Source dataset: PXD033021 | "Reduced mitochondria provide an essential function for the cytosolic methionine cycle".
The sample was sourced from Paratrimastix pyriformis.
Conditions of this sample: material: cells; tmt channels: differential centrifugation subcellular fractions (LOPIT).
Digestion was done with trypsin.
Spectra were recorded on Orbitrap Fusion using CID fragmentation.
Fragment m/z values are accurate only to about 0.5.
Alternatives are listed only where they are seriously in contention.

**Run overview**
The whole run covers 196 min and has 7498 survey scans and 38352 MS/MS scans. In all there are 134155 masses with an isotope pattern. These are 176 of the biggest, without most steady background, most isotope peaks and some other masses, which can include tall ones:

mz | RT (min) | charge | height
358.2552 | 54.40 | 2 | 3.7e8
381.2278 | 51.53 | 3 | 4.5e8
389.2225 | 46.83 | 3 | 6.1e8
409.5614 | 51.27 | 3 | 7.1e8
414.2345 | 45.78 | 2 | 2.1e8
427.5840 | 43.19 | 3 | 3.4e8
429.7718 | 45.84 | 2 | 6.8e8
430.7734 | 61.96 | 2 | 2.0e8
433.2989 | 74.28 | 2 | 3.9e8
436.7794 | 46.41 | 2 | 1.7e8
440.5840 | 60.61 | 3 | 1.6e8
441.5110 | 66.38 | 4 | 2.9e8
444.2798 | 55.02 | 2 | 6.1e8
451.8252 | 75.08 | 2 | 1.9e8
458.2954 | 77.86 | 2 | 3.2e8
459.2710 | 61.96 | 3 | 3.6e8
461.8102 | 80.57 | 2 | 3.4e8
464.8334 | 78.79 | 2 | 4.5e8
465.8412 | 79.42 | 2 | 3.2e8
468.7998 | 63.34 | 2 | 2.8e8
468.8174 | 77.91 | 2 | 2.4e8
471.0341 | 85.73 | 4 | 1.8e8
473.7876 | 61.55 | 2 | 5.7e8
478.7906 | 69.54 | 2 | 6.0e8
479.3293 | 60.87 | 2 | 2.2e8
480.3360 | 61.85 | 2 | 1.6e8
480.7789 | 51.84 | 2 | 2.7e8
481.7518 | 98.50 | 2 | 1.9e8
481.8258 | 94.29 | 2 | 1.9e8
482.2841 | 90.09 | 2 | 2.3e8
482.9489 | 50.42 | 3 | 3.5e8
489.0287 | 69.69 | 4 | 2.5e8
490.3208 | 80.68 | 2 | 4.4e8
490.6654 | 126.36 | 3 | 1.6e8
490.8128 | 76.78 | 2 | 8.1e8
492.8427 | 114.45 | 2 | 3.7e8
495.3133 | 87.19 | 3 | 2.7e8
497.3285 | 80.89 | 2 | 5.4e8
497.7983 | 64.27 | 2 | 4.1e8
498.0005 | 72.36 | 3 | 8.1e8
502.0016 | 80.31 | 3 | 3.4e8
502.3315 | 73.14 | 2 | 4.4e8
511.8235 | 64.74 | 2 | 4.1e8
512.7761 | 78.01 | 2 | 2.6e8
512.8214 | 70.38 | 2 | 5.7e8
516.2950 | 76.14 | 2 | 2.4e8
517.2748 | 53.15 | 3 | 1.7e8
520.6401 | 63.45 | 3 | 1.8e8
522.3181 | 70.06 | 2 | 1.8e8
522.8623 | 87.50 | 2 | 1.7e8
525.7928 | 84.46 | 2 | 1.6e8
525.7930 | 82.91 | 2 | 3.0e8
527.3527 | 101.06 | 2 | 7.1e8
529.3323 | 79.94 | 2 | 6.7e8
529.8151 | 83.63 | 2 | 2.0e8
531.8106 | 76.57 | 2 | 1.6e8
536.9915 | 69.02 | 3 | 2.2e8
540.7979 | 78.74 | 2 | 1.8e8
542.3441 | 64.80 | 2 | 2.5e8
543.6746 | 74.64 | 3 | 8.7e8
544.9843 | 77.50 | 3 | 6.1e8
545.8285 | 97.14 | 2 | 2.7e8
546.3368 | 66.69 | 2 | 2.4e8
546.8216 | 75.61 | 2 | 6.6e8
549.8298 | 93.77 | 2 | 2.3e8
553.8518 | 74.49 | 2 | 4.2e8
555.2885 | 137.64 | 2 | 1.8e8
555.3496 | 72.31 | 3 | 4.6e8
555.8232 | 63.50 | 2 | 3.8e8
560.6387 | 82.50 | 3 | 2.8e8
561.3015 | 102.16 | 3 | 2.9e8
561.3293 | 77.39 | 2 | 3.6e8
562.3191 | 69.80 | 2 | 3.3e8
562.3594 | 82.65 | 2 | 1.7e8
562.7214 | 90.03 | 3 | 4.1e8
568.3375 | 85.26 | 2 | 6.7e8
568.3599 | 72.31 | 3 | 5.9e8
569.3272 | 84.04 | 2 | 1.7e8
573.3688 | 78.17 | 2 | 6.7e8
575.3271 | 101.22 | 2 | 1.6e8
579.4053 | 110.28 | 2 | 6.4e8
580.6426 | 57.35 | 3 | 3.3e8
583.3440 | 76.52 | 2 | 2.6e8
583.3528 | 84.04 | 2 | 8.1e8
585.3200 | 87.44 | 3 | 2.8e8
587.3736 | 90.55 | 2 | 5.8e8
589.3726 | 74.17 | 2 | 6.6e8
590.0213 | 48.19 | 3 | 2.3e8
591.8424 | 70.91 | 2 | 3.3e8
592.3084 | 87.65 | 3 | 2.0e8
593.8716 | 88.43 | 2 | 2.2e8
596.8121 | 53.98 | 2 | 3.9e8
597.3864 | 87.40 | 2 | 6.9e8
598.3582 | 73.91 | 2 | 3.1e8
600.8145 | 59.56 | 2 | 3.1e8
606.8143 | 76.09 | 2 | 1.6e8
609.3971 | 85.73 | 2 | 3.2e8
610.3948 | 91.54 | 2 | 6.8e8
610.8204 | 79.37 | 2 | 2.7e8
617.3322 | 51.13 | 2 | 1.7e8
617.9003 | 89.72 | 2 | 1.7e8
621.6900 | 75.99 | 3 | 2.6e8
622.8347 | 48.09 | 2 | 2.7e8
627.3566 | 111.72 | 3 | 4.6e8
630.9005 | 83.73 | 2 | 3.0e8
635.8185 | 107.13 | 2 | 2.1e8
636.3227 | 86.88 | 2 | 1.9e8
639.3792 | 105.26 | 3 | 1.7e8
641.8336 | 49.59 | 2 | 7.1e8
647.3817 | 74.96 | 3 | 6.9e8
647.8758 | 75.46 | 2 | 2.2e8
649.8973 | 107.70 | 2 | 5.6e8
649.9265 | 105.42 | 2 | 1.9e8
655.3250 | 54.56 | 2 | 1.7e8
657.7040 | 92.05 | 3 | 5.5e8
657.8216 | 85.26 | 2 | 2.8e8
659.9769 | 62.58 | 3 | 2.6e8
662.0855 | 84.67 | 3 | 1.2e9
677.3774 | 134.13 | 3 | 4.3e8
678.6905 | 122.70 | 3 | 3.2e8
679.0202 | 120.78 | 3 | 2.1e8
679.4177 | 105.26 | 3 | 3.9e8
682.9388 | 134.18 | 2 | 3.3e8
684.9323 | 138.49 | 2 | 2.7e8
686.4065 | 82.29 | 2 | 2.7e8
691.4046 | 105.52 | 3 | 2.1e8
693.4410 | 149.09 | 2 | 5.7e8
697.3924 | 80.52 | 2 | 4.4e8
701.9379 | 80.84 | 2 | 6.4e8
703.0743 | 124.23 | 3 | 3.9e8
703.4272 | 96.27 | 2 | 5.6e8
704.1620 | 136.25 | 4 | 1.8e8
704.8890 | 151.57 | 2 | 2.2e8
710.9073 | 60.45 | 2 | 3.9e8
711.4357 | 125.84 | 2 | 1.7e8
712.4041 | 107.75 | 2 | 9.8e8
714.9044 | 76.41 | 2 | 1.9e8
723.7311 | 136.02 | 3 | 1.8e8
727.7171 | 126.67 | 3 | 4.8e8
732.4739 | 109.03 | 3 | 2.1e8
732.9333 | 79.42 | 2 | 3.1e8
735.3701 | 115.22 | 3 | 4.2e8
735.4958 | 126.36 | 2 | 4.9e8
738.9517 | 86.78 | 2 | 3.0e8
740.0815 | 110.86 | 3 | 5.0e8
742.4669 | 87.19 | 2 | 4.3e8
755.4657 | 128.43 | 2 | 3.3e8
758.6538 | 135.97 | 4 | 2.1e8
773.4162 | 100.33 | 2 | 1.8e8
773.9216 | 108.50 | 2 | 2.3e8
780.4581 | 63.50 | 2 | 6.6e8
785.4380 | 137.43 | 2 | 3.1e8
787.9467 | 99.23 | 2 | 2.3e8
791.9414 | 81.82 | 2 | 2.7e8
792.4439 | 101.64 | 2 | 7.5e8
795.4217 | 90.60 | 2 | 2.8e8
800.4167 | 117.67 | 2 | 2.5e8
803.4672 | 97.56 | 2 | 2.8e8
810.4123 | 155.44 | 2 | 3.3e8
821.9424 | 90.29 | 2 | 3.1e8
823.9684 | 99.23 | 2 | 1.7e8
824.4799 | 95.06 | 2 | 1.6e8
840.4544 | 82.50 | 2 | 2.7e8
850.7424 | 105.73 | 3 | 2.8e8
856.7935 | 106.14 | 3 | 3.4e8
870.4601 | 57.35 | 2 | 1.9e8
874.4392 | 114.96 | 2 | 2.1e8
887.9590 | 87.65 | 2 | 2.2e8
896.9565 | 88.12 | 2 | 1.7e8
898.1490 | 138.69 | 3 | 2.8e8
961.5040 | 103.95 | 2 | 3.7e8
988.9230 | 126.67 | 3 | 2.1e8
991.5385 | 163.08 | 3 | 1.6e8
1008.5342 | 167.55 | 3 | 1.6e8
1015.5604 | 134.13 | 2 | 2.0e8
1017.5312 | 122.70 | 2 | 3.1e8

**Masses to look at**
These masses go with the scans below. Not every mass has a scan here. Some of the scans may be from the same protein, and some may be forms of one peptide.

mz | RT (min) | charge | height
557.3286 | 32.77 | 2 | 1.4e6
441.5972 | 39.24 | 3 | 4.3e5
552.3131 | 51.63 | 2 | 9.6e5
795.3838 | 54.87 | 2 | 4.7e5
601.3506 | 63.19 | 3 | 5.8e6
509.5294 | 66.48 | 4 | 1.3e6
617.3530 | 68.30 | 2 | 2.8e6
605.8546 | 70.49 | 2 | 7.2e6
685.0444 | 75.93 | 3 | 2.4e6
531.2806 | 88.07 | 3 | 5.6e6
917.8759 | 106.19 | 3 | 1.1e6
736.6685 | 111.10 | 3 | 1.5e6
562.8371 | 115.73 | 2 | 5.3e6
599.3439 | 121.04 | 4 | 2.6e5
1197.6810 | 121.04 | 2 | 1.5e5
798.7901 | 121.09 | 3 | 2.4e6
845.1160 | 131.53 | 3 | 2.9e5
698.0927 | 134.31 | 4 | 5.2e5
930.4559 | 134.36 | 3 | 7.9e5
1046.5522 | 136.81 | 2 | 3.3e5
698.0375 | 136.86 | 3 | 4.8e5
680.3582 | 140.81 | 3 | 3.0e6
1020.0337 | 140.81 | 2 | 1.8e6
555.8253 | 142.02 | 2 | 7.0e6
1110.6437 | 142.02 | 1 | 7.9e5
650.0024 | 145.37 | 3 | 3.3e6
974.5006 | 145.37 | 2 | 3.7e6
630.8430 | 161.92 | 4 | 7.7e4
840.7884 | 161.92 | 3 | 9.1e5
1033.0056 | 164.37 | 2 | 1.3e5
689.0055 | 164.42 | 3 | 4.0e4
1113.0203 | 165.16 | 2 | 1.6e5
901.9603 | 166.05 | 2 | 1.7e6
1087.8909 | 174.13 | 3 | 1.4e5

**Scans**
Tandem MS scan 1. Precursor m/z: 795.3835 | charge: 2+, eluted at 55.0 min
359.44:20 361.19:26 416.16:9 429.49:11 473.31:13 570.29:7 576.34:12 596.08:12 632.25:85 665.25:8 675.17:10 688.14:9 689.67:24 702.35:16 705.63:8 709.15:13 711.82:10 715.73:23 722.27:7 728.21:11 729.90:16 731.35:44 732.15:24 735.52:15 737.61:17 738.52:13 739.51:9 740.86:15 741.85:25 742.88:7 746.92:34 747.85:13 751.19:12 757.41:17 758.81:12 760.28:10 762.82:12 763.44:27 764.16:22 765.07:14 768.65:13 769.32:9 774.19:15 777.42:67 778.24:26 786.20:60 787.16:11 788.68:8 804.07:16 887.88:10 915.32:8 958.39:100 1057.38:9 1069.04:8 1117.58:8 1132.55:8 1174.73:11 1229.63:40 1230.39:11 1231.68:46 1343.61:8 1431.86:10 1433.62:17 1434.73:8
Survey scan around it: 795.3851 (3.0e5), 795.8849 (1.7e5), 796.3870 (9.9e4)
Match: [TMT6plex]-Q[Deamidated]GGPSEGDVGDVSR - confident
Protein: WWE domain-containing protein (PAPYR_11311, A0ABQ8U887)
Assigned peaks:
| m/z | ion |
|---|---|
| 361.19 | y(3) |
| 632.25 | y(6) |
| 746.92 | y(7) |
| 1117.58 | y(11) |
| 1174.73 | y(12) |
| 1231.68 | y(13) |
| 416.16 | b(2) |
| 473.31 | b(3) |
| 570.29 | b(4) |
| 958.39 | b(8) |
| 1057.38 | b(9) |
| 1229.63 | b(11) |
| 915.32 | y(9)-H2O |
| 769.32 | b(6)-NH3 |
| 747.85 | y(7) isotope |

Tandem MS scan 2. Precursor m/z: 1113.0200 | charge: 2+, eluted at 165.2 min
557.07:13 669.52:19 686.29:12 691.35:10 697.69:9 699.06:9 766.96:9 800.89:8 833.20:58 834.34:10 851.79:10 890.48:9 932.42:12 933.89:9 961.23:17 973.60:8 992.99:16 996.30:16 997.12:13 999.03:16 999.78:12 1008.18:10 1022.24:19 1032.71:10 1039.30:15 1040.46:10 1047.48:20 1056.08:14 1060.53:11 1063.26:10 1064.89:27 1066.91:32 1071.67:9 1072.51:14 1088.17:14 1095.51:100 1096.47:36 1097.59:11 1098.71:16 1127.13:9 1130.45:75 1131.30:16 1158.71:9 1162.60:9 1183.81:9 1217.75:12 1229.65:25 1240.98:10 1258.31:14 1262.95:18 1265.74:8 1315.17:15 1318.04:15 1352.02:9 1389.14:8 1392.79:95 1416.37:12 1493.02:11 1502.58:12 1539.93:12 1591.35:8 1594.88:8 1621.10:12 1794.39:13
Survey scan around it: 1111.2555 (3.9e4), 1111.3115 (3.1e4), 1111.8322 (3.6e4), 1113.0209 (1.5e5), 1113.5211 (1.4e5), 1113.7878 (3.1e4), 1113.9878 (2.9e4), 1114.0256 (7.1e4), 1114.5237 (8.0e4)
Match: [TMT6plex]-EFPTEYVPTVFENYTC[Carbamidomethyl] - likely
Protein: Rho-related protein racB (PAPYR_7074, A0ABQ8UFD9), if the peptide is right
Assigned peaks:
| m/z | ion |
|---|---|
| 557.07 | y(4) |
| 833.20 | y(6) |
| 932.42 | y(7) |
| 1130.45 | y(9) |
| 1229.65 | y(10) |
| 996.30 | b(6) |
| 1095.51 | b(7) |
| 1539.93 | b(11) |
| 686.29 | y(5) or b(4)-H2O |
| 1392.79 | b(10) or y(11) |
| 834.34 | y(6) isotope |
| 997.12 | b(6) isotope |
| 1096.47 | b(7) isotope |
| 1131.30 | y(9) isotope |

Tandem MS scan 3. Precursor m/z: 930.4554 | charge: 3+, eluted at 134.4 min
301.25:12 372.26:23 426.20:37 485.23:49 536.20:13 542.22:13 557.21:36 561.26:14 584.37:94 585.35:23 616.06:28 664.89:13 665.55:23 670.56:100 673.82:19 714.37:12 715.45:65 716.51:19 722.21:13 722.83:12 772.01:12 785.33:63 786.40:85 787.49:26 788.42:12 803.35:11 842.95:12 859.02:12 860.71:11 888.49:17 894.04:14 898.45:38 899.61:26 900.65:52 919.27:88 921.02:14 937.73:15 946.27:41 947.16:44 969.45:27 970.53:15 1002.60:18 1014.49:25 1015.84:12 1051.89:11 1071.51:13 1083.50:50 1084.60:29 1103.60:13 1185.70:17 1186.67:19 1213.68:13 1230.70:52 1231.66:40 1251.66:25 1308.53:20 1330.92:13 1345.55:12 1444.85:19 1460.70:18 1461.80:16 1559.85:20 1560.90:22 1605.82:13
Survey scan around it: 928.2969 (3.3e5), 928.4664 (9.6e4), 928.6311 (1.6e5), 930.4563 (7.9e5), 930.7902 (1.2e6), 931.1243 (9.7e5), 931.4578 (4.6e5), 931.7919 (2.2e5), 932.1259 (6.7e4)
Match: [TMT6plex]-AALVMANNGNC[Carbamidomethyl]DVFNALDLMHNR - confident
Protein: Glycylpeptide N-tetradecanoyltransferase (PAPYR_2788, A0ABQ8UR11)
Assigned peaks:
| m/z | ion |
|---|---|
| 426.20 | y(3) |
| 557.21 | y(4) |
| 785.33 | y(6) |
| 898.45 | y(7) |
| 969.45 | y(8) |
| 1083.50 | y(9) |
| 542.22 | y(9)++ |
| 1230.70 | y(10) |
| 616.06 | y(10)++ |
| 665.55 | y(11)++ |
| 722.83 | y(12)++ |
| 803.35 | y(13)++ |
| 888.49 | y(15)++ |
| 1002.60 | y(17)++ |
| 1103.60 | y(19)++ |
| 301.25 | b(1) |
| 372.26 | b(2) |
| 584.37 | b(4) |
| 715.45 | b(5) |
| 786.40 | b(6) |
| 900.65 | b(7) |
| 1014.49 | b(8) |
| 1071.51 | b(9) |
| 1185.70 | b(10) |
| 1345.55 | b(11) |
| 673.82 | b(11)++ |
| 1460.70 | b(12) |
| 1559.85 | b(13) |
| 946.27 | b(16)++ |
| 1308.53 | b(22)++ |
| 485.23 | b(3) or y(8)++ |
| 585.35 | b(4) isotope |
| 716.51 | b(5) isotope |
| 787.49 | b(6) isotope |
| 899.61 | y(7) isotope |
| 970.53 | y(8) isotope |
| 1084.60 | y(9) isotope |
| 1231.66 | y(10) isotope |
| 1461.80 | b(12) isotope |
| 1560.90 | b(13) isotope |

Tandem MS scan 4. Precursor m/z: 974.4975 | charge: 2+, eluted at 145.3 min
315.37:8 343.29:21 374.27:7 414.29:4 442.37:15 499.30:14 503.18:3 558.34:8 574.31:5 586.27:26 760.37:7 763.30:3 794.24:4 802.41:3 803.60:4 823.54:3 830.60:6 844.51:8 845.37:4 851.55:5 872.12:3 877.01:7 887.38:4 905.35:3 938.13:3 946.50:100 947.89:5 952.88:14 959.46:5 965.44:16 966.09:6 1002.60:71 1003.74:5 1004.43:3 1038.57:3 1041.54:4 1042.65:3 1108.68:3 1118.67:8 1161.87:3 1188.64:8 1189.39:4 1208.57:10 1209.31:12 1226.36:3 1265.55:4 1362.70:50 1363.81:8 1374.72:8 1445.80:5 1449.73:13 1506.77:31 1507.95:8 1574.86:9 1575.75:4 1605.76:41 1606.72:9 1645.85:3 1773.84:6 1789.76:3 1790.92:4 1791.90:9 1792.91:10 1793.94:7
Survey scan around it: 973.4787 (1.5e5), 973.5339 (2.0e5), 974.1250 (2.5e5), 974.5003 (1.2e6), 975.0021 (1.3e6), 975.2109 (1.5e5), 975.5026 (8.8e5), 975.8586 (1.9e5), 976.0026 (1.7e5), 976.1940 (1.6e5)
Match: [TMT6plex]-IVGSPFGDWWAEAQR - confident
Protein: Pyruvate kinase (PAPYR_2886, A0ABQ8UQU1)
Assigned peaks:
| m/z | ion |
|---|---|
| 374.27 | y(3) |
| 503.18 | y(4) |
| 574.31 | y(5) |
| 760.37 | y(6) |
| 946.50 | y(7) |
| 1118.67 | y(9) |
| 1265.55 | y(10) |
| 1362.70 | y(11) |
| 1449.73 | y(12) |
| 1506.77 | y(13) |
| 1605.76 | y(14) |
| 803.60 | y(14)++ |
| 343.29 | b(1) |
| 442.37 | b(2) |
| 499.30 | b(3) |
| 586.27 | b(4) |
| 830.60 | b(6) |
| 1002.60 | b(8) |
| 1188.64 | b(9) |
| 1374.72 | b(10) |
| 1445.80 | b(11) |
| 1574.86 | b(12) |
| 1645.85 | b(13) |
| 1773.84 | b(14) |
| 315.37 | a(1) |
| 414.29 | a(2) |
| 558.34 | a(4) |
| 965.44 | precursor-H2O++ |
| 1003.74 | b(8) isotope |
| 1363.81 | y(11) isotope |
| 1507.95 | y(13) isotope |
| 1575.75 | b(12) isotope |
| 1606.72 | y(14) isotope |

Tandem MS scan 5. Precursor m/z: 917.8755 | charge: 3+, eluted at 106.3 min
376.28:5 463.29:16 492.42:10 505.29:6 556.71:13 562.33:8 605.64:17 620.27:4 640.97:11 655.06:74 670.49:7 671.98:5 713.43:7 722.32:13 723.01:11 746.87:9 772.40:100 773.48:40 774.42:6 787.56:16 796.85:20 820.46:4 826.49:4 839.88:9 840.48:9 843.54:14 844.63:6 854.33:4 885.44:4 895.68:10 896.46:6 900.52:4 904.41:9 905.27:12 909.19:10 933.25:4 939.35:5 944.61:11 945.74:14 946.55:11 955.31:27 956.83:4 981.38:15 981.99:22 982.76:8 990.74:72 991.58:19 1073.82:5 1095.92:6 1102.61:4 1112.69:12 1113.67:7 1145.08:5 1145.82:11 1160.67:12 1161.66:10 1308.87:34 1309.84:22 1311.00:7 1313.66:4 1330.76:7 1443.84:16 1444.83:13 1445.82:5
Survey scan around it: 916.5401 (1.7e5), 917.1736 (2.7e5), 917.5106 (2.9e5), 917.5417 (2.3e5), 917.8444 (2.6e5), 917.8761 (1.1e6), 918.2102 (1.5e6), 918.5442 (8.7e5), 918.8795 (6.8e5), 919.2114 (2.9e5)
Match: [TMT6plex]-K[TMT6plex]LGPEEPVPSVSETAPLVSK[TMT6plex] - confident
Protein: Transporter (PAPYR_9565, A0ABQ8U837)
Assigned peaks:
| m/z | ion |
|---|---|
| 376.28 | y(1) |
| 463.29 | y(2) |
| 562.33 | y(3) |
| 843.54 | y(6) |
| 944.61 | y(7) |
| 1160.67 | y(9) |
| 1443.84 | y(12) |
| 722.32 | y(12)++ |
| 820.46 | y(14)++ |
| 492.42 | b(5)++ |
| 1112.69 | b(6) |
| 556.71 | b(6)++ |
| 605.64 | b(7)++ |
| 1308.87 | b(8) |
| 655.06 | b(8)++ |
| 746.87 | b(10)++ |
| 796.85 | b(11)++ |
| 839.88 | b(12)++ |
| 904.41 | b(13)++ |
| 955.31 | b(14)++ |
| 990.74 | b(15)++ |
| 1095.92 | b(17)++ |
| 1145.08 | b(18)++ |
| 826.49 | y(6)-NH3 |
| 713.43 | y(12)-H2O++ |
| 787.56 | b(11)-H2O++ |
| 895.68 | b(13)-H2O++ |
| 772.40 | y(5) or y(13)++ |
| 981.99 | b(15)-NH3++ or b(15)-H2O++ |
| 844.63 | y(6) isotope |
| 1113.67 | b(6) isotope |
| 1161.66 | y(9) isotope |
| 1309.84 | b(8) isotope |
| 1444.83 | y(12) isotope |

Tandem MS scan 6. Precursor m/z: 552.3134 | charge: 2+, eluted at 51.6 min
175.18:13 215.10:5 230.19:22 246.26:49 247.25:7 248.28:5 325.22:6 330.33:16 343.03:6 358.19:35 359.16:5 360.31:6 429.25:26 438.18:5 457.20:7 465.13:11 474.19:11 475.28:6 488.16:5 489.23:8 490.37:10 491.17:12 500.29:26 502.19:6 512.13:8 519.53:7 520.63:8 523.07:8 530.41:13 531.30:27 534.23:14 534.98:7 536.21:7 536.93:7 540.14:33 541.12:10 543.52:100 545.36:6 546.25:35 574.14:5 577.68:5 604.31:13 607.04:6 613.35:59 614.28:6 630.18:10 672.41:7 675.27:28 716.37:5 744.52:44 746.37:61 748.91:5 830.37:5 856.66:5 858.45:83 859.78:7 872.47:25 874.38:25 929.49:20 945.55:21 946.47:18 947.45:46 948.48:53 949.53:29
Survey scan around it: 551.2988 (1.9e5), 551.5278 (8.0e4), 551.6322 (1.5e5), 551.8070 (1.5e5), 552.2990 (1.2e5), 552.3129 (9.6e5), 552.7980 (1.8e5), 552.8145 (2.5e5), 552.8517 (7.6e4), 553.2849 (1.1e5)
Match: [TMT6plex]-QAALMQGR - confident
Protein: SUMO-activating enzyme subunit uba-2 (PAPYR_766, A0ABQ8UUE8)
Assigned peaks:
| m/z | ion |
|---|---|
| 175.18 | y(1) |
| 360.31 | y(3) |
| 491.17 | y(4) |
| 246.26 | y(4)++ |
| 604.31 | y(5) |
| 675.27 | y(6) |
| 746.37 | y(7) |
| 358.19 | b(1) |
| 429.25 | b(2) |
| 500.29 | b(3) |
| 613.35 | b(4) |
| 744.52 | b(5) |
| 872.47 | b(6) |
| 929.49 | b(7) |
| 215.10 | y(2)-NH3 |
| 474.19 | y(4)-NH3 |
| 330.33 | a(1) |
| 716.37 | a(5) |
| 543.52 | precursor-H2O++ |
| 359.16 | b(1) isotope |
| 614.28 | b(4) isotope |

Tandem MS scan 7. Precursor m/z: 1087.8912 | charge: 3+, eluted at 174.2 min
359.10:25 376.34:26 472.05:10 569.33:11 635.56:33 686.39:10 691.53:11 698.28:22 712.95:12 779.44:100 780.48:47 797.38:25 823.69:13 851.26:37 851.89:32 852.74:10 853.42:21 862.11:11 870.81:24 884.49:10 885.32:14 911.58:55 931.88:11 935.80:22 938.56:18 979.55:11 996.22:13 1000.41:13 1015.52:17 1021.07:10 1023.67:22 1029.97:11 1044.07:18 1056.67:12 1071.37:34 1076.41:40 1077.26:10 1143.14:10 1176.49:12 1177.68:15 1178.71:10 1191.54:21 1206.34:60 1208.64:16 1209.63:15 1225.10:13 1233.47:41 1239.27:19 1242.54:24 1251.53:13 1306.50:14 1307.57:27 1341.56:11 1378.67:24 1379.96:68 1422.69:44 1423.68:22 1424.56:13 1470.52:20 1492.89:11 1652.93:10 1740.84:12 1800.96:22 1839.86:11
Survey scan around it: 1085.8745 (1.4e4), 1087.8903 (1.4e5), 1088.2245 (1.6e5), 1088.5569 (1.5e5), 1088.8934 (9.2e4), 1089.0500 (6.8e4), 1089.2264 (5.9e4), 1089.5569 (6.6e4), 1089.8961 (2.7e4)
Match: [TMT6plex]-EPLPLPPGFEWFTVDVDNQSEMQK[TMT6plex] - confident
Protein: Glycylpeptide N-tetradecanoyltransferase (PAPYR_2788, A0ABQ8UR11)
Assigned peaks:
| m/z | ion |
|---|---|
| 376.34 | y(1) |
| 635.56 | y(3) |
| 851.26 | y(5) |
| 979.55 | y(6) |
| 1208.64 | y(8) |
| 1307.57 | y(9) |
| 1422.69 | y(10) |
| 885.32 | y(13)++ |
| 1242.54 | y(19)++ |
| 359.10 | b(1) |
| 569.33 | b(3) |
| 779.44 | b(5) |
| 1177.68 | b(9) |
| 1492.89 | b(11) |
| 1740.84 | b(13) |
| 870.81 | b(13)++ |
| 1839.86 | b(14) |
| 1206.34 | b(19)++ |
| 1379.96 | b(22)++ |
| 1191.54 | y(8)-NH3 |
| 862.11 | b(13)-H2O++ |
| 911.58 | b(14)-H2O++ |
| 1076.41 | b(17)-H2O++ or y(7)-NH3 |
| 780.48 | b(5) isotope |
| 1178.71 | b(9) isotope |
| 1209.63 | y(8) isotope |
| 1423.68 | y(10) isotope |

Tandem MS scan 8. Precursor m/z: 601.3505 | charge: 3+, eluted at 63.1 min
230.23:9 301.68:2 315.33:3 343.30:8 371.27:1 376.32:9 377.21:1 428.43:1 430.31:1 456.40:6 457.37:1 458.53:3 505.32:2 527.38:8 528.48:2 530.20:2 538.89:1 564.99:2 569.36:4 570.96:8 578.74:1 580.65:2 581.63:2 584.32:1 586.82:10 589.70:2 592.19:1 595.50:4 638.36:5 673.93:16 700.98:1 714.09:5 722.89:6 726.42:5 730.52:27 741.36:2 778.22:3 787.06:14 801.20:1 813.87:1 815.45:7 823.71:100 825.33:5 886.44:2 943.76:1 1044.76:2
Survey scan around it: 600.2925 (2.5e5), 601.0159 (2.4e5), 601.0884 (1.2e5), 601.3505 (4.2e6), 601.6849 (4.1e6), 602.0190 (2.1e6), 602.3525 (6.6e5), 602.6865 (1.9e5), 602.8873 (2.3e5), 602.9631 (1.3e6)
Match: [TMT6plex]-LIAAQC[Carbamidomethyl]GTRPEK[TMT6plex] - confident
Protein: Ubiquitin family protein (PAPYR_4958, A0ABQ8UL45)
Assigned peaks:
| m/z | ion |
|---|---|
| 376.32 | y(1) |
| 505.32 | y(2) |
| 301.68 | y(3)++ |
| 638.36 | y(9)++ |
| 673.93 | y(10)++ |
| 730.52 | y(11)++ |
| 343.30 | b(1) |
| 456.40 | b(2) |
| 527.38 | b(3) |
| 726.42 | b(5) |
| 1044.76 | b(8) |
| 714.09 | b(11)++ |
| 315.33 | a(1) |
| 595.50 | precursor-H2O+++ |
| 377.21 | y(1) isotope |
| 457.37 | b(2) isotope |
| 528.48 | b(3) isotope |

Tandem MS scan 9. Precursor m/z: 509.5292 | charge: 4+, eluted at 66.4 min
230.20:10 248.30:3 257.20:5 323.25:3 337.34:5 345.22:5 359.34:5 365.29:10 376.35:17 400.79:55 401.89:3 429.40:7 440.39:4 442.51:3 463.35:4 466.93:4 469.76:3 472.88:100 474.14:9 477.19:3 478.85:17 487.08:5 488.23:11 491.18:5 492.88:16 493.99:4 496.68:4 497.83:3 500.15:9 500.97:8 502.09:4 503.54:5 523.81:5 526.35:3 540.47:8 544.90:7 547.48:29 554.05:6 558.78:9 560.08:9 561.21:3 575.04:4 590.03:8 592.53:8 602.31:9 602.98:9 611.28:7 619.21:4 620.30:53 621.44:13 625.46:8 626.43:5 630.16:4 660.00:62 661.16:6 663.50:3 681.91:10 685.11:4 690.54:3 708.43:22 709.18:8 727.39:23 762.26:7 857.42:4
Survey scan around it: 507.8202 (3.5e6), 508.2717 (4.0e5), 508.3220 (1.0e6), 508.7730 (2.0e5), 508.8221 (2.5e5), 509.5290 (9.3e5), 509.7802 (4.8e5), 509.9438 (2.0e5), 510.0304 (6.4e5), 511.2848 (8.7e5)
Match: [TMT6plex]-DQFPPQHVALC[Carbamidomethyl]HK[TMT6plex] - confident
Protein: Uncharacterized protein (PAPYR_11845, A0ABQ8U5D1)
Assigned peaks:
| m/z | ion |
|---|---|
| 376.35 | y(1) |
| 857.42 | y(5) |
| 478.85 | y(6)++ |
| 547.48 | y(7)++ |
| 365.29 | y(7)+++ |
| 611.28 | y(8)++ |
| 660.00 | y(9)++ |
| 708.43 | y(10)++ |
| 472.88 | y(10)+++ |
| 345.22 | b(1) |
| 620.30 | b(3) |
| 590.03 | b(8)++ |
| 625.46 | b(9)++ |
| 681.91 | b(10)++ |
| 602.31 | b(3)-H2O |
| 621.44 | b(3) isotope |

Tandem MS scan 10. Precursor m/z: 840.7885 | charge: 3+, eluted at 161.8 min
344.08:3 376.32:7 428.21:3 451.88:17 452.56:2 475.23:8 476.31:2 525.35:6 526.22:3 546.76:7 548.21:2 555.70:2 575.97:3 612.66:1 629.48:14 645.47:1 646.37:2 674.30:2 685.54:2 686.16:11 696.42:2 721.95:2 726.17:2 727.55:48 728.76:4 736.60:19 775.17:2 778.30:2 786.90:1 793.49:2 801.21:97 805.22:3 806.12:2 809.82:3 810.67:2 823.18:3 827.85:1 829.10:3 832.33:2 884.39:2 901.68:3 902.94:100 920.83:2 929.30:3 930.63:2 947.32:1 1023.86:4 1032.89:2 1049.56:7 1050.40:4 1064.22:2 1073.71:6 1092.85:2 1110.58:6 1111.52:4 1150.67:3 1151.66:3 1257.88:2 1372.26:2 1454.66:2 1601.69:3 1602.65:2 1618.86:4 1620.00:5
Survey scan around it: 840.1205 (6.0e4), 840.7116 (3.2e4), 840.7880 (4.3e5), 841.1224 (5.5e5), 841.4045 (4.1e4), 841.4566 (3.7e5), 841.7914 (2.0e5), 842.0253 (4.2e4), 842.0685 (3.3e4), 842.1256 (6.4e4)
Match: [TMT6plex]-TTLEDASYFLTFPC[Carbamidomethyl]GIVK[TMT6plex] - confident
Protein: Transport protein particle component (PAPYR_6301, A0ABQ8UFI8)
Assigned peaks:
| m/z | ion |
|---|---|
| 376.32 | y(1) |
| 475.23 | y(2) |
| 451.88 | y(6)++ |
| 1049.56 | y(7) |
| 525.35 | y(7)++ |
| 1150.67 | y(8) |
| 575.97 | y(8)++ |
| 1110.58 | b(8) |
| 629.48 | b(9)++ |
| 686.16 | b(10)++ |
| 736.60 | b(11)++ |
| 1618.86 | b(12) |
| 727.55 | b(11)-H2O++ |
| 801.21 | b(12)-H2O++ |
| 476.31 | y(2) isotope |
| 1050.40 | y(7) isotope |
| 1111.52 | b(8) isotope |
| 1620.00 | b(12) isotope |

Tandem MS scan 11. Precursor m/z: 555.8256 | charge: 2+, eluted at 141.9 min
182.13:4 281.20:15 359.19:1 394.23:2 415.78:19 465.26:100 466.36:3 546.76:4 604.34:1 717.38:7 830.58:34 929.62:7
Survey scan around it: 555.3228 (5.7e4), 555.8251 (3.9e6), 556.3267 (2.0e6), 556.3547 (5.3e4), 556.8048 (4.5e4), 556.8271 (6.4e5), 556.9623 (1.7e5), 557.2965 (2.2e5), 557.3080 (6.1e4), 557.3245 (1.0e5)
Match: [TMT6plex]-TC[Carbamidomethyl]LLIVY - confident
Protein: Rho-related protein racB (PAPYR_7074, A0ABQ8UFD9)
Assigned peaks:
| m/z | ion |
|---|---|
| 182.13 | y(1) |
| 281.20 | y(2) |
| 394.23 | y(3) |
| 604.34 | b(3) |
| 717.38 | b(4) |
| 830.58 | b(5) |
| 929.62 | b(6) |
| 546.76 | precursor-H2O++ |

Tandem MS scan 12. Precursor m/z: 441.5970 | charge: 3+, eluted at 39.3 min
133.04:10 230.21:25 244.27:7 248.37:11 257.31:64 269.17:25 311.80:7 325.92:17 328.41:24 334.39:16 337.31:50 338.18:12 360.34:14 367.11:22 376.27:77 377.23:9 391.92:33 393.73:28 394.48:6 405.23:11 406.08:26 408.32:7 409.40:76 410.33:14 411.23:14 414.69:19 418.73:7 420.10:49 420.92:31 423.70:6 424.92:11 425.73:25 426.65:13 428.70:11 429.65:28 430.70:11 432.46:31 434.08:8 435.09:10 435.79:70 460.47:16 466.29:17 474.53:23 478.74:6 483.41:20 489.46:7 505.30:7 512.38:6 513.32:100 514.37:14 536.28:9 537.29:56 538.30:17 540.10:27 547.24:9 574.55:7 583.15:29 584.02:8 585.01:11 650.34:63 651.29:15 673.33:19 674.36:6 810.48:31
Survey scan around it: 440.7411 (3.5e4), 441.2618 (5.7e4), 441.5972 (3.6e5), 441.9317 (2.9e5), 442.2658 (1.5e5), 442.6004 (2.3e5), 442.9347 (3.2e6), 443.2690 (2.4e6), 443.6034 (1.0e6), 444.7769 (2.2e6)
Against scan 9, this peptide measures about 712.32 Da lighter. The peaks in common include scan 9's y(1) and y(6)++. Shifted by that mass, divided by the ion's charge: that scan's b(9)++ to 269.17 (b(3)++ here), b(10)++ to 325.92 (b(4)++ here).
Match: [TMT6plex]-HVALC[Carbamidomethyl]HK[TMT6plex] - confident
Protein: Uncharacterized protein (PAPYR_11845, A0ABQ8U5D1)
Assigned peaks:
| m/z | ion |
|---|---|
| 376.27 | y(1) |
| 513.32 | y(2) |
| 257.31 | y(2)++ |
| 673.33 | y(3) |
| 337.31 | y(3)++ |
| 393.73 | y(4)++ |
| 478.74 | y(6)++ |
| 367.11 | b(1) |
| 466.29 | b(2) |
| 537.29 | b(3) |
| 269.17 | b(3)++ |
| 650.34 | b(4) |
| 325.92 | b(4)++ |
| 810.48 | b(5) |
| 474.53 | b(6)++ |
| 435.79 | precursor-H2O+++ |
| 377.23 | y(1) isotope |
| 514.37 | y(2) isotope |
| 538.30 | b(3) isotope |
| 651.29 | b(4) isotope |
| 674.36 | y(3) isotope |

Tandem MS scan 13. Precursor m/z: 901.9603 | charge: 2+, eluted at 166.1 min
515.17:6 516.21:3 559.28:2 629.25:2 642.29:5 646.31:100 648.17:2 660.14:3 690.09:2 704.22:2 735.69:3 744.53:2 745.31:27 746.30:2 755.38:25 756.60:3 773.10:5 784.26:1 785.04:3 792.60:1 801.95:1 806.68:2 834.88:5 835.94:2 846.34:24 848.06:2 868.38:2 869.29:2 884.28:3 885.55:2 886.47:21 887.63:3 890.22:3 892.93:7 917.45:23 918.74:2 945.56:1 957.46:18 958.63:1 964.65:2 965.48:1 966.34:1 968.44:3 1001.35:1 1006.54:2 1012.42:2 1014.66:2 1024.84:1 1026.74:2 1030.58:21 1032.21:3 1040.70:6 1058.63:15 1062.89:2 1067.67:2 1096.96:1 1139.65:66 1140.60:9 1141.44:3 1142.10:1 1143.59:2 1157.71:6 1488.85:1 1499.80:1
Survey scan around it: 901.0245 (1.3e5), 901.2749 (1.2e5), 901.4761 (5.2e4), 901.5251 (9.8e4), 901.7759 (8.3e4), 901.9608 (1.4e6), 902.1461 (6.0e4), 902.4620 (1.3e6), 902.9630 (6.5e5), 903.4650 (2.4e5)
Match: [Acetyl]-SANPFTIIATVPNMER - confident
Protein: Pyruvate kinase (PAPYR_2886, A0ABQ8UQU1)
Assigned peaks:
| m/z | ion |
|---|---|
| 646.31 | y(5) |
| 846.34 | y(7) |
| 917.45 | y(8) |
| 1030.58 | y(9) |
| 559.28 | b(5) |
| 660.14 | b(6) |
| 886.47 | b(8) |
| 957.46 | b(9) |
| 1058.63 | b(10) |
| 1157.71 | b(11) |
| 1012.42 | y(9)-H2O |
| 642.29 | b(6)-H2O |
| 755.38 | b(7)-H2O |
| 1040.70 | b(10)-H2O |
| 1139.65 | b(11)-H2O |
| 745.31 | y(6) or a(7) |
| 892.93 | precursor-H2O++ |
| 887.63 | b(8) isotope |
| 958.63 | b(9) isotope |

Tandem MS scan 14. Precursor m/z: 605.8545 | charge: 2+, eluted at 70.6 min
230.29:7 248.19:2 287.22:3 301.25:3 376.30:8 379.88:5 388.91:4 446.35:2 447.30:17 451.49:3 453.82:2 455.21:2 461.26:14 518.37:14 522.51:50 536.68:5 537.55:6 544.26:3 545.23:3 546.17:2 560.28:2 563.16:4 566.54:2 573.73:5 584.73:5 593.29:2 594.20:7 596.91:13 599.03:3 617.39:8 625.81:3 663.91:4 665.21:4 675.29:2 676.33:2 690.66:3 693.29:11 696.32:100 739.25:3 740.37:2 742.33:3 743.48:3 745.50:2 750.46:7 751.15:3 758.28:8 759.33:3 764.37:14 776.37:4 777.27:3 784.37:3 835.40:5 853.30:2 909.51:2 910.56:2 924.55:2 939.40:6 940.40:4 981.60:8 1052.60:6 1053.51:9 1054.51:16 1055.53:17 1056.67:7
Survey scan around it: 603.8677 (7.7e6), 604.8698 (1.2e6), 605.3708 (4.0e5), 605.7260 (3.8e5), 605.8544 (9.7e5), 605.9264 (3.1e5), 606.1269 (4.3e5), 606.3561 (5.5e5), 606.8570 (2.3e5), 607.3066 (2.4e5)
Match: [TMT6plex]-GC[Carbamidomethyl]FVAAK[TMT6plex] - confident
Protein: Pyruvate kinase (PAPYR_2886, A0ABQ8UQU1)
Assigned peaks:
| m/z | ion |
|---|---|
| 376.30 | y(1) |
| 447.30 | y(2) |
| 518.37 | y(3) |
| 617.39 | y(4) |
| 924.55 | y(6) |
| 287.22 | b(1) |
| 594.20 | b(3) |
| 693.29 | b(4) |
| 835.40 | b(6) |
| 675.29 | b(4)-H2O |
| 764.37 | b(5) or y(5) |
| 596.91 | precursor-H2O++ |

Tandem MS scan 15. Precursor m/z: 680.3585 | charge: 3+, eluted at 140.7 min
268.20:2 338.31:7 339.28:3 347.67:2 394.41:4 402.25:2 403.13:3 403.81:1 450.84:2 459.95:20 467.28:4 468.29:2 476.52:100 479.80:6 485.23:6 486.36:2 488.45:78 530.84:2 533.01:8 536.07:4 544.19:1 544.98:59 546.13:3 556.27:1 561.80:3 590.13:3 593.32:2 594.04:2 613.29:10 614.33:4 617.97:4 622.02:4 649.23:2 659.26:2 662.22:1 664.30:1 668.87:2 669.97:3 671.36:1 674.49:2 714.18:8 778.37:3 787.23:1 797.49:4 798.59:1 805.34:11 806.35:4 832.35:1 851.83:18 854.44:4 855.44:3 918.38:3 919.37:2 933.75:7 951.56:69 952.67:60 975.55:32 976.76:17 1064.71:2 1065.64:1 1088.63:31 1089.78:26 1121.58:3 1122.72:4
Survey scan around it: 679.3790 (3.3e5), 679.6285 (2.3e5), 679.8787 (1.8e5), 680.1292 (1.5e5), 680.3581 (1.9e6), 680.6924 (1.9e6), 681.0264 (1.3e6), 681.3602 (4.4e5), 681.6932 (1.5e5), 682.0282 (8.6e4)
Match: [TMT6plex]-GDMGSQLGLPGLAQFYR - confident
Protein: Pyruvate kinase (PAPYR_2886, A0ABQ8UQU1)
Assigned peaks:
| m/z | ion |
|---|---|
| 338.31 | y(2) |
| 485.23 | y(3) |
| 613.29 | y(4) |
| 797.49 | y(6) |
| 854.44 | y(7) |
| 951.56 | y(8) |
| 476.52 | y(8)++ |
| 533.01 | y(9)++ |
| 1121.58 | y(10) |
| 617.97 | y(11)++ |
| 402.25 | b(2) |
| 590.13 | b(4) |
| 805.34 | b(6) |
| 918.38 | b(7) |
| 459.95 | b(7)++ |
| 975.55 | b(8) |
| 488.45 | b(8)++ |
| 1088.63 | b(9) |
| 544.98 | b(9)++ |
| 622.02 | b(11)++ |
| 714.18 | b(13)++ |
| 851.83 | b(15)++ |
| 659.26 | b(5)-H2O |
| 486.36 | y(3) isotope |
| 614.33 | y(4) isotope |
| 798.59 | y(6) isotope |
| 806.35 | b(6) isotope |
| 919.37 | b(7) isotope |
| 1089.78 | b(9) isotope |

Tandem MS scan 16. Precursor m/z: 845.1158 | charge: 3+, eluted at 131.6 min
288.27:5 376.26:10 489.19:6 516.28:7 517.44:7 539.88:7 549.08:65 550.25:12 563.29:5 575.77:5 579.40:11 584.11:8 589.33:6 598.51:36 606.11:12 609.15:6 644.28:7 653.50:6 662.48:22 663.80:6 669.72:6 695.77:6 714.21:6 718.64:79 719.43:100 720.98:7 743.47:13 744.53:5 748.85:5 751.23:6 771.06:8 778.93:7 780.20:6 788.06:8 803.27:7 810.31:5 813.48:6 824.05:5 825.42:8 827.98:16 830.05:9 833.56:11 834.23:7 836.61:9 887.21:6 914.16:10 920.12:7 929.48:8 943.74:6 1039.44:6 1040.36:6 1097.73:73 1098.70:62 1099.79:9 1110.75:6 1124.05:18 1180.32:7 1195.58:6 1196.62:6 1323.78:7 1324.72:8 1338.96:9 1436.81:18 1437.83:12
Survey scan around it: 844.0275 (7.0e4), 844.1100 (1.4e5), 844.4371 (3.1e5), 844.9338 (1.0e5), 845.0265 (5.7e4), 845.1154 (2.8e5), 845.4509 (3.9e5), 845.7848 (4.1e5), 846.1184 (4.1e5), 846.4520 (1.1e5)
Match: [TMT6plex]-TTMTC[Carbamidomethyl]SQGVQIPASVVQEVIR - confident
Protein: inosine/xanthosine triphosphatase (PAPYR_5373, A0ABQ8UHY1)
Assigned peaks:
| m/z | ion |
|---|---|
| 288.27 | y(2) |
| 516.28 | y(4) |
| 644.28 | y(5) |
| 743.47 | y(6) |
| 929.48 | y(8) |
| 1097.73 | y(10) |
| 606.11 | y(11)++ |
| 1338.96 | y(12) |
| 563.29 | b(3) |
| 1039.44 | b(7) |
| 1195.58 | b(9) |
| 598.51 | b(9)++ |
| 1323.78 | b(10) |
| 662.48 | b(10)++ |
| 1436.81 | b(11) |
| 718.64 | b(11)++ |
| 1124.05 | b(19)++ |
| 1180.32 | b(20)++ |
| 825.42 | y(7)-NH3 |
| 653.50 | b(10)-H2O++ |
| 549.08 | y(10)++ or b(8)++ |
| 744.53 | y(6) isotope |
| 1098.70 | y(10) isotope |
| 1324.72 | b(10) isotope |

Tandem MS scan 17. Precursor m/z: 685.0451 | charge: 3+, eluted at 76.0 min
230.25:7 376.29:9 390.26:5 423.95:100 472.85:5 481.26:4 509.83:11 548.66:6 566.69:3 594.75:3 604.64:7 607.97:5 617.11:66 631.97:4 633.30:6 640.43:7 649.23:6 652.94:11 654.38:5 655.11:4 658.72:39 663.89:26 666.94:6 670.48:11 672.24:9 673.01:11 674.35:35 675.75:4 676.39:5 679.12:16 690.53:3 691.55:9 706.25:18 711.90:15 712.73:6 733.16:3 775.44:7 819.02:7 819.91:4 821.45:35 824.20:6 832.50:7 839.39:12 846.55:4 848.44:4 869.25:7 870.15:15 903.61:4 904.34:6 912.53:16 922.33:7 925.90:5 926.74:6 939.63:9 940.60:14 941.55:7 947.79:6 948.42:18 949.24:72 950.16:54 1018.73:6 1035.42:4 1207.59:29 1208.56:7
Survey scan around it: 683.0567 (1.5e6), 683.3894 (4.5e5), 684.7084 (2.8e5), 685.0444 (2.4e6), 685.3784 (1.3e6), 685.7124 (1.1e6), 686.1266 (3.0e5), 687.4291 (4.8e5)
Match: [TMT6plex]-C[Carbamidomethyl]NSDDTIGDLK[TMT6plex]K[TMT6plex] - confident
Protein: Ubiquitin family protein (PAPYR_4958, A0ABQ8UL45)
Assigned peaks:
| m/z | ion |
|---|---|
| 376.29 | y(1) |
| 846.55 | y(3) |
| 423.95 | y(3)++ |
| 1018.73 | y(5) |
| 566.69 | y(6)++ |
| 617.11 | y(7)++ |
| 674.35 | y(8)++ |
| 775.44 | y(10)++ |
| 832.50 | y(11)++ |
| 390.26 | b(1) |
| 706.25 | b(4) |
| 821.45 | b(5) |
| 922.33 | b(6) |
| 1035.42 | b(7) |
| 1207.59 | b(9) |
| 839.39 | b(11)++ |
| 679.12 | precursor-H2O+++ |
| 1208.56 | b(9) isotope |

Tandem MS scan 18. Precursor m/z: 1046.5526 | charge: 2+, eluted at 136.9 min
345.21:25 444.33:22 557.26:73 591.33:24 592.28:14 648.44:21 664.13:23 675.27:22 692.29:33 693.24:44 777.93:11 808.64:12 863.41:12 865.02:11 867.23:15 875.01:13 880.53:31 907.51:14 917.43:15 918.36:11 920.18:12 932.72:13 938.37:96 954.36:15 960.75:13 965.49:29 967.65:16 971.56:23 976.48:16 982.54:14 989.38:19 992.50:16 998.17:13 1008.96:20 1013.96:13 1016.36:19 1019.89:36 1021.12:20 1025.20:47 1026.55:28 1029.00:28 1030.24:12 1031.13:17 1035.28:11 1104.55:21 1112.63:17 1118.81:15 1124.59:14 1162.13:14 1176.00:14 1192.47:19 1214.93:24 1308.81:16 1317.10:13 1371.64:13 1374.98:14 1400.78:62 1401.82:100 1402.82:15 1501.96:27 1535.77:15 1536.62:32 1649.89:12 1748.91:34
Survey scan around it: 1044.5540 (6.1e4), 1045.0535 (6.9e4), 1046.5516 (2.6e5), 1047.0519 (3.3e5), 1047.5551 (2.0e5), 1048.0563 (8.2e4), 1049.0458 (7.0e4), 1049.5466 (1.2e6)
Match: [TMT6plex]-DVFTPSVSLNMDAITPR - probable
Protein: Nucleotide-sugar transporter VRG4/SQV-7 (PAPYR_3345, A0ABQ8UMC5)
Assigned peaks:
| m/z | ion |
|---|---|
| 557.26 | y(5) |
| 917.43 | y(8) |
| 1400.78 | y(13) |
| 345.21 | b(1) |
| 444.33 | b(2) |
| 591.33 | b(3) |
| 692.29 | b(4) |
| 1535.77 | b(12) |

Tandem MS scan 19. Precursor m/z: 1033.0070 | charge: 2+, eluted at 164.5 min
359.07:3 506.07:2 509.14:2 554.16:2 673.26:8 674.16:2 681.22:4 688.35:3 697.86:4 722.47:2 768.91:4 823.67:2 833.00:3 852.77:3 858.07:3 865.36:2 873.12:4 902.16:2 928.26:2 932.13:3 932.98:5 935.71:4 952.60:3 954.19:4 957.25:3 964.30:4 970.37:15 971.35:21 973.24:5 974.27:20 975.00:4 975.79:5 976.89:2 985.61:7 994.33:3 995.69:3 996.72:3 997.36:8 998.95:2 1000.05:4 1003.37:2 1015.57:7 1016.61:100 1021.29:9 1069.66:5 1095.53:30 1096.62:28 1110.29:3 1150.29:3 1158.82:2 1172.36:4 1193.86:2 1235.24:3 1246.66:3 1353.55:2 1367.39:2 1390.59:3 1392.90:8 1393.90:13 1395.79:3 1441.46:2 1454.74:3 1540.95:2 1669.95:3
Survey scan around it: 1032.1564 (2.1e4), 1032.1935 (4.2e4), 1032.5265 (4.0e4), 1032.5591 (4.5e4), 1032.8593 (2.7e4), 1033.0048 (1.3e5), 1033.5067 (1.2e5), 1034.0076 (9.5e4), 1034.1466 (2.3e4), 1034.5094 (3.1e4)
Match: [TMT6plex]-EFPTEYVPTVFENYT - confident
Protein: Rho-related protein racB (PAPYR_7074, A0ABQ8UFD9)
Assigned peaks:
| m/z | ion |
|---|---|
| 673.26 | y(5) |
| 970.37 | y(8) |
| 1069.66 | y(9) |
| 359.07 | b(1) |
| 506.07 | b(2) |
| 1095.53 | b(7) |
| 1392.90 | b(10) |
| 509.14 | y(4)-NH3 |
| 674.16 | y(5) isotope |

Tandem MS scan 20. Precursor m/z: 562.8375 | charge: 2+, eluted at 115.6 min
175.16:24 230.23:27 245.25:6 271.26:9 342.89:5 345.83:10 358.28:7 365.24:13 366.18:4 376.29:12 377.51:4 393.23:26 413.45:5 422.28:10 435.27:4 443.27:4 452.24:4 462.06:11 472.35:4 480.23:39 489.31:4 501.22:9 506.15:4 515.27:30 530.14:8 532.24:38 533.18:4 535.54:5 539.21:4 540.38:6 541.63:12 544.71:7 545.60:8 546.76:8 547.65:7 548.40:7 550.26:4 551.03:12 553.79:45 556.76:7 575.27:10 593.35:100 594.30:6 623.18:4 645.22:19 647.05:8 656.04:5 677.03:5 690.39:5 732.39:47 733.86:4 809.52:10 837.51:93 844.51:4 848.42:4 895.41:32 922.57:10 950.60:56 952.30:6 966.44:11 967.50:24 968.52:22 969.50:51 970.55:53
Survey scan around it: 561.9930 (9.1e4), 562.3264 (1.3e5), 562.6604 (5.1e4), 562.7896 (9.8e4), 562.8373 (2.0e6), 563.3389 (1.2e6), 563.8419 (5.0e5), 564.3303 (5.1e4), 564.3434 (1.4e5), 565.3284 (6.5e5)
Match: [TMT6plex]-YSIPFLR - confident
Protein: Glycylpeptide N-tetradecanoyltransferase (PAPYR_2788, A0ABQ8UR11)
Assigned peaks:
| m/z | ion |
|---|---|
| 175.16 | y(1) |
| 435.27 | y(3) |
| 532.24 | y(4) |
| 732.39 | y(6) |
| 393.23 | b(1) |
| 480.23 | b(2) |
| 593.35 | b(3) |
| 690.39 | b(4) |
| 837.51 | b(5) |
| 950.60 | b(6) |
| 271.26 | y(2)-NH3 |
| 515.27 | y(4)-NH3 |
| 575.27 | b(3)-H2O |
| 365.24 | a(1) |
| 452.24 | a(2) |
| 809.52 | a(5) |
| 922.57 | a(6) |
| 553.79 | precursor-H2O++ |
| 533.18 | y(4) isotope |
| 594.30 | b(3) isotope |

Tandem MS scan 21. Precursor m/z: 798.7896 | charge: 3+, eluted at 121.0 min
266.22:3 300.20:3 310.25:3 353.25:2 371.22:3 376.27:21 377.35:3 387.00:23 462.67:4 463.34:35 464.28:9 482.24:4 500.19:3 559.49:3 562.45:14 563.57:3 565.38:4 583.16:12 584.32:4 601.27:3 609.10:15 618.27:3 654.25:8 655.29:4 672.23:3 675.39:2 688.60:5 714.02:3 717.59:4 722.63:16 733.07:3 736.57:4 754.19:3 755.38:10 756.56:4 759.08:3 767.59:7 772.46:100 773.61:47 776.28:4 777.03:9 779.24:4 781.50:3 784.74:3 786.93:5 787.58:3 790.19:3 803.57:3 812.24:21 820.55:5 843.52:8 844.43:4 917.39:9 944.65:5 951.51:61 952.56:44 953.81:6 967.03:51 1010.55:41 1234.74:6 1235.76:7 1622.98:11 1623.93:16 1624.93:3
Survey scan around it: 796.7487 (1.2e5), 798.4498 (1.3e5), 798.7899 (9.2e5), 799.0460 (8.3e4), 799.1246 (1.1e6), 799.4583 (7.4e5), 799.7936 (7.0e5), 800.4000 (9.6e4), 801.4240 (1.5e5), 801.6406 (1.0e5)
Relative to scan 5, this peptide measures about 357.26 Da lighter. Recurring here: that scan's y(1), y(2), y(3), y(6), y(7), y(12)++ and y(14)++. Shifted by that mass, divided by the ion's charge: that scan's b(6) to 755.38 (b(5) here), b(8) to 951.51 (b(7) here), b(17)++ to 917.39 (b(16)++ here).
Match: [TMT6plex]-LGPEEPVPSVSETAPLVSK[TMT6plex] - confident
Protein: Transporter (PAPYR_9565, A0ABQ8U837)
Assigned peaks:
| m/z | ion |
|---|---|
| 376.27 | y(1) |
| 463.34 | y(2) |
| 562.45 | y(3) |
| 675.39 | y(4) |
| 772.46 | y(5) |
| 387.00 | y(5)++ |
| 843.52 | y(6) |
| 944.65 | y(7) |
| 722.63 | y(12)++ |
| 820.55 | y(14)++ |
| 755.38 | b(5) |
| 951.51 | b(7) |
| 1234.74 | b(10) |
| 917.39 | b(16)++ |
| 559.49 | b(9)-H2O++ |
| 609.10 | b(10)-H2O++ |
| 812.24 | b(14)++ or y(14)-NH3++ |
| 1622.98 | b(14) or y(14)-NH3 |
| 377.35 | y(1) isotope |
| 464.28 | y(2) isotope |
| 563.57 | y(3) isotope |
| 756.56 | b(5) isotope |
| 773.61 | y(5) isotope |
| 844.43 | y(6) isotope |
| 952.56 | b(7) isotope |

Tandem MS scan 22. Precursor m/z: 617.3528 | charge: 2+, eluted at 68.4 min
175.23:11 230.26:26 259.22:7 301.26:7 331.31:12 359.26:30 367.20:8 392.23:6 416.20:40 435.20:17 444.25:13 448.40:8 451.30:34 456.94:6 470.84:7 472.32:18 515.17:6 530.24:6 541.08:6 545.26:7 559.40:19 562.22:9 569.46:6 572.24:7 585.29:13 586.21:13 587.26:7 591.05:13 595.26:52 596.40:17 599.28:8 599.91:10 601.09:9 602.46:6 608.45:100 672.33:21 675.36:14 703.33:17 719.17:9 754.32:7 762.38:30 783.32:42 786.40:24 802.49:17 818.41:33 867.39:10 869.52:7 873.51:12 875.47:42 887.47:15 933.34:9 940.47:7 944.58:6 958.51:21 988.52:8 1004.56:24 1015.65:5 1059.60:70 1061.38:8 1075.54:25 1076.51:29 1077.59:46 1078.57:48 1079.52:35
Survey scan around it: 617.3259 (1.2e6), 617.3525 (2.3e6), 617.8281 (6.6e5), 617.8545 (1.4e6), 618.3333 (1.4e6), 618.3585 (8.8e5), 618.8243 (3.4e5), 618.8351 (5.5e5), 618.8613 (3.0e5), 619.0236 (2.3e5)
Match: [TMT6plex]-ELSINTATR - confident
Protein: Uncharacterized protein (PAPYR_4395, A0ABQ8UMX7)
Assigned peaks:
| m/z | ion |
|---|---|
| 175.23 | y(1) |
| 562.22 | y(5) |
| 675.36 | y(6) |
| 762.38 | y(7) |
| 875.47 | y(8) |
| 359.26 | b(1) |
| 472.32 | b(2) |
| 559.40 | b(3) |
| 672.33 | b(4) |
| 786.40 | b(5) |
| 887.47 | b(6) |
| 958.51 | b(7) |
| 1059.60 | b(8) |
| 259.22 | y(2)-NH3 |
| 545.26 | y(5)-NH3 |
| 869.52 | b(6)-H2O |
| 940.47 | b(7)-H2O |
| 331.31 | a(1) |
| 444.25 | a(2) |
| 608.45 | precursor-H2O++ |

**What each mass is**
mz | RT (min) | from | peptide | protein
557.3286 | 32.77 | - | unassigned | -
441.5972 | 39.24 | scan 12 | [TMT6plex]-HVALC[Carbamidomethyl]HK[TMT6plex] | Uncharacterized protein (A0ABQ8U5D1)
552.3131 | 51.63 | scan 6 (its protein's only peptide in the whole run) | [TMT6plex]-QAALMQGR | SUMO-activating enzyme subunit uba-2 (A0ABQ8UUE8) (rests on one peptide)
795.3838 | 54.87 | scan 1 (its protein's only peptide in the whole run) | [TMT6plex]-Q[Deamidated]GGPSEGDVGDVSR | WWE domain-containing protein (A0ABQ8U887) (rests on one peptide)
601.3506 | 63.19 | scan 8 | [TMT6plex]-LIAAQC[Carbamidomethyl]GTRPEK[TMT6plex] | Ubiquitin family protein (A0ABQ8UL45)
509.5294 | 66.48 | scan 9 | [TMT6plex]-DQFPPQHVALC[Carbamidomethyl]HK[TMT6plex] | Uncharacterized protein (A0ABQ8U5D1)
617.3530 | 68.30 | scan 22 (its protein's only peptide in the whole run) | [TMT6plex]-ELSINTATR | Uncharacterized protein (A0ABQ8UMX7) (rests on one peptide)
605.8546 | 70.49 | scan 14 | [TMT6plex]-GC[Carbamidomethyl]FVAAK[TMT6plex] | Pyruvate kinase (A0ABQ8UQU1)
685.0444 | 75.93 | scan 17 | [TMT6plex]-C[Carbamidomethyl]NSDDTIGDLK[TMT6plex]K[TMT6plex] | Ubiquitin family protein (A0ABQ8UL45)
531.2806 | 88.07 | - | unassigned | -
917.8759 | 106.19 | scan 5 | [TMT6plex]-K[TMT6plex]LGPEEPVPSVSETAPLVSK[TMT6plex] | Transporter (A0ABQ8U837)
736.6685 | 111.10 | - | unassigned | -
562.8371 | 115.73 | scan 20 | [TMT6plex]-YSIPFLR | Glycylpeptide N-tetradecanoyltransferase (A0ABQ8UR11)
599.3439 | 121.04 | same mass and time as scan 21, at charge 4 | [TMT6plex]-LGPEEPVPSVSETAPLVSK[TMT6plex] | Transporter (A0ABQ8U837)
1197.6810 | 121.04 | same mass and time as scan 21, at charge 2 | [TMT6plex]-LGPEEPVPSVSETAPLVSK[TMT6plex] | Transporter (A0ABQ8U837)
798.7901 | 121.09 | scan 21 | [TMT6plex]-LGPEEPVPSVSETAPLVSK[TMT6plex] | Transporter (A0ABQ8U837)
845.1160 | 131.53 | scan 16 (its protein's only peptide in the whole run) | [TMT6plex]-TTMTC[Carbamidomethyl]SQGVQIPASVVQEVIR | inosine/xanthosine triphosphatase (A0ABQ8UHY1) (rests on one peptide)
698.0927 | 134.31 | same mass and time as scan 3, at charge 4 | [TMT6plex]-AALVMANNGNC[Carbamidomethyl]DVFNALDLMHNR | Glycylpeptide N-tetradecanoyltransferase (A0ABQ8UR11)
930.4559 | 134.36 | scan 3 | [TMT6plex]-AALVMANNGNC[Carbamidomethyl]DVFNALDLMHNR | Glycylpeptide N-tetradecanoyltransferase (A0ABQ8UR11)
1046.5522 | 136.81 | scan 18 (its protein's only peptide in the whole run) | [TMT6plex]-DVFTPSVSLNMDAITPR | Nucleotide-sugar transporter VRG4/SQV-7 (A0ABQ8UMC5) (rests on one peptide)
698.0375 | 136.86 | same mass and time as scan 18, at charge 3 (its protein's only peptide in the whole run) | [TMT6plex]-DVFTPSVSLNMDAITPR | Nucleotide-sugar transporter VRG4/SQV-7 (A0ABQ8UMC5) (rests on one peptide)
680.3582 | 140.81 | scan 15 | [TMT6plex]-GDMGSQLGLPGLAQFYR | Pyruvate kinase (A0ABQ8UQU1)
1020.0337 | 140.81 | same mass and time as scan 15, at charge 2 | [TMT6plex]-GDMGSQLGLPGLAQFYR | Pyruvate kinase (A0ABQ8UQU1)
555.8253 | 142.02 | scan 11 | [TMT6plex]-TC[Carbamidomethyl]LLIVY | Rho-related protein racB (A0ABQ8UFD9)
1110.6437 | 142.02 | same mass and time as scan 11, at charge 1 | [TMT6plex]-TC[Carbamidomethyl]LLIVY | Rho-related protein racB (A0ABQ8UFD9)
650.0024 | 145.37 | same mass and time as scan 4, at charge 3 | [TMT6plex]-IVGSPFGDWWAEAQR | Pyruvate kinase (A0ABQ8UQU1)
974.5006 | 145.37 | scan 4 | [TMT6plex]-IVGSPFGDWWAEAQR | Pyruvate kinase (A0ABQ8UQU1)
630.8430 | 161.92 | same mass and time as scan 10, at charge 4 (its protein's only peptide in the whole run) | [TMT6plex]-TTLEDASYFLTFPC[Carbamidomethyl]GIVK[TMT6plex] | Transport protein particle component (A0ABQ8UFI8) (rests on one peptide)
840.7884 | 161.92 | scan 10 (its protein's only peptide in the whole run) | [TMT6plex]-TTLEDASYFLTFPC[Carbamidomethyl]GIVK[TMT6plex] | Transport protein particle component (A0ABQ8UFI8) (rests on one peptide)
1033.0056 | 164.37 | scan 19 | [TMT6plex]-EFPTEYVPTVFENYT | Rho-related protein racB (A0ABQ8UFD9)
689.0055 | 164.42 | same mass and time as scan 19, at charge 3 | [TMT6plex]-EFPTEYVPTVFENYT | Rho-related protein racB (A0ABQ8UFD9)
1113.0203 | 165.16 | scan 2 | [TMT6plex]-EFPTEYVPTVFENYTC[Carbamidomethyl] (uncertain) | Rho-related protein racB (A0ABQ8UFD9), if the peptide is right
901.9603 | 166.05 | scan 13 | [Acetyl]-SANPFTIIATVPNMER | Pyruvate kinase (A0ABQ8UQU1)
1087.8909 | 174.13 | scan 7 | [TMT6plex]-EPLPLPPGFEWFTVDVDNQSEMQK[TMT6plex] | Glycylpeptide N-tetradecanoyltransferase (A0ABQ8UR11)

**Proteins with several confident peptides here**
- Scans 3, 7 and 20: 3 peptides of Glycylpeptide N-tetradecanoyltransferase (PAPYR_2788, A0ABQ8UR11). These scans cover residues 70-93, 114-120 and 361-383 of its 420 residues.
- Scans 4, 13, 14 and 15: 4 peptides of Pyruvate kinase (PAPYR_2886, A0ABQ8UQU1). These scans cover residues 2-17, 218-224, 249-265 and 346-360 of its 368 residues.
- Scans 5 and 21: 2 peptides of Transporter (PAPYR_9565, A0ABQ8U837). These scans cover residues 201-220 of its 1211 residues.
- Scans 8 and 17: 2 peptides of Ubiquitin family protein (PAPYR_4958, A0ABQ8UL45). These scans cover residues 20-43 of its 75 residues.
- Scans 9 and 12: 2 peptides of Uncharacterized protein (PAPYR_11845, A0ABQ8U5D1). These scans cover residues 221-233 of its 248 residues.
- Scans 11 and 19: 2 peptides of Rho-related protein racB (PAPYR_7074, A0ABQ8UFD9). These scans cover residues 20-26 and 30-44 of its 181 residues. Scan 2 may belong here too.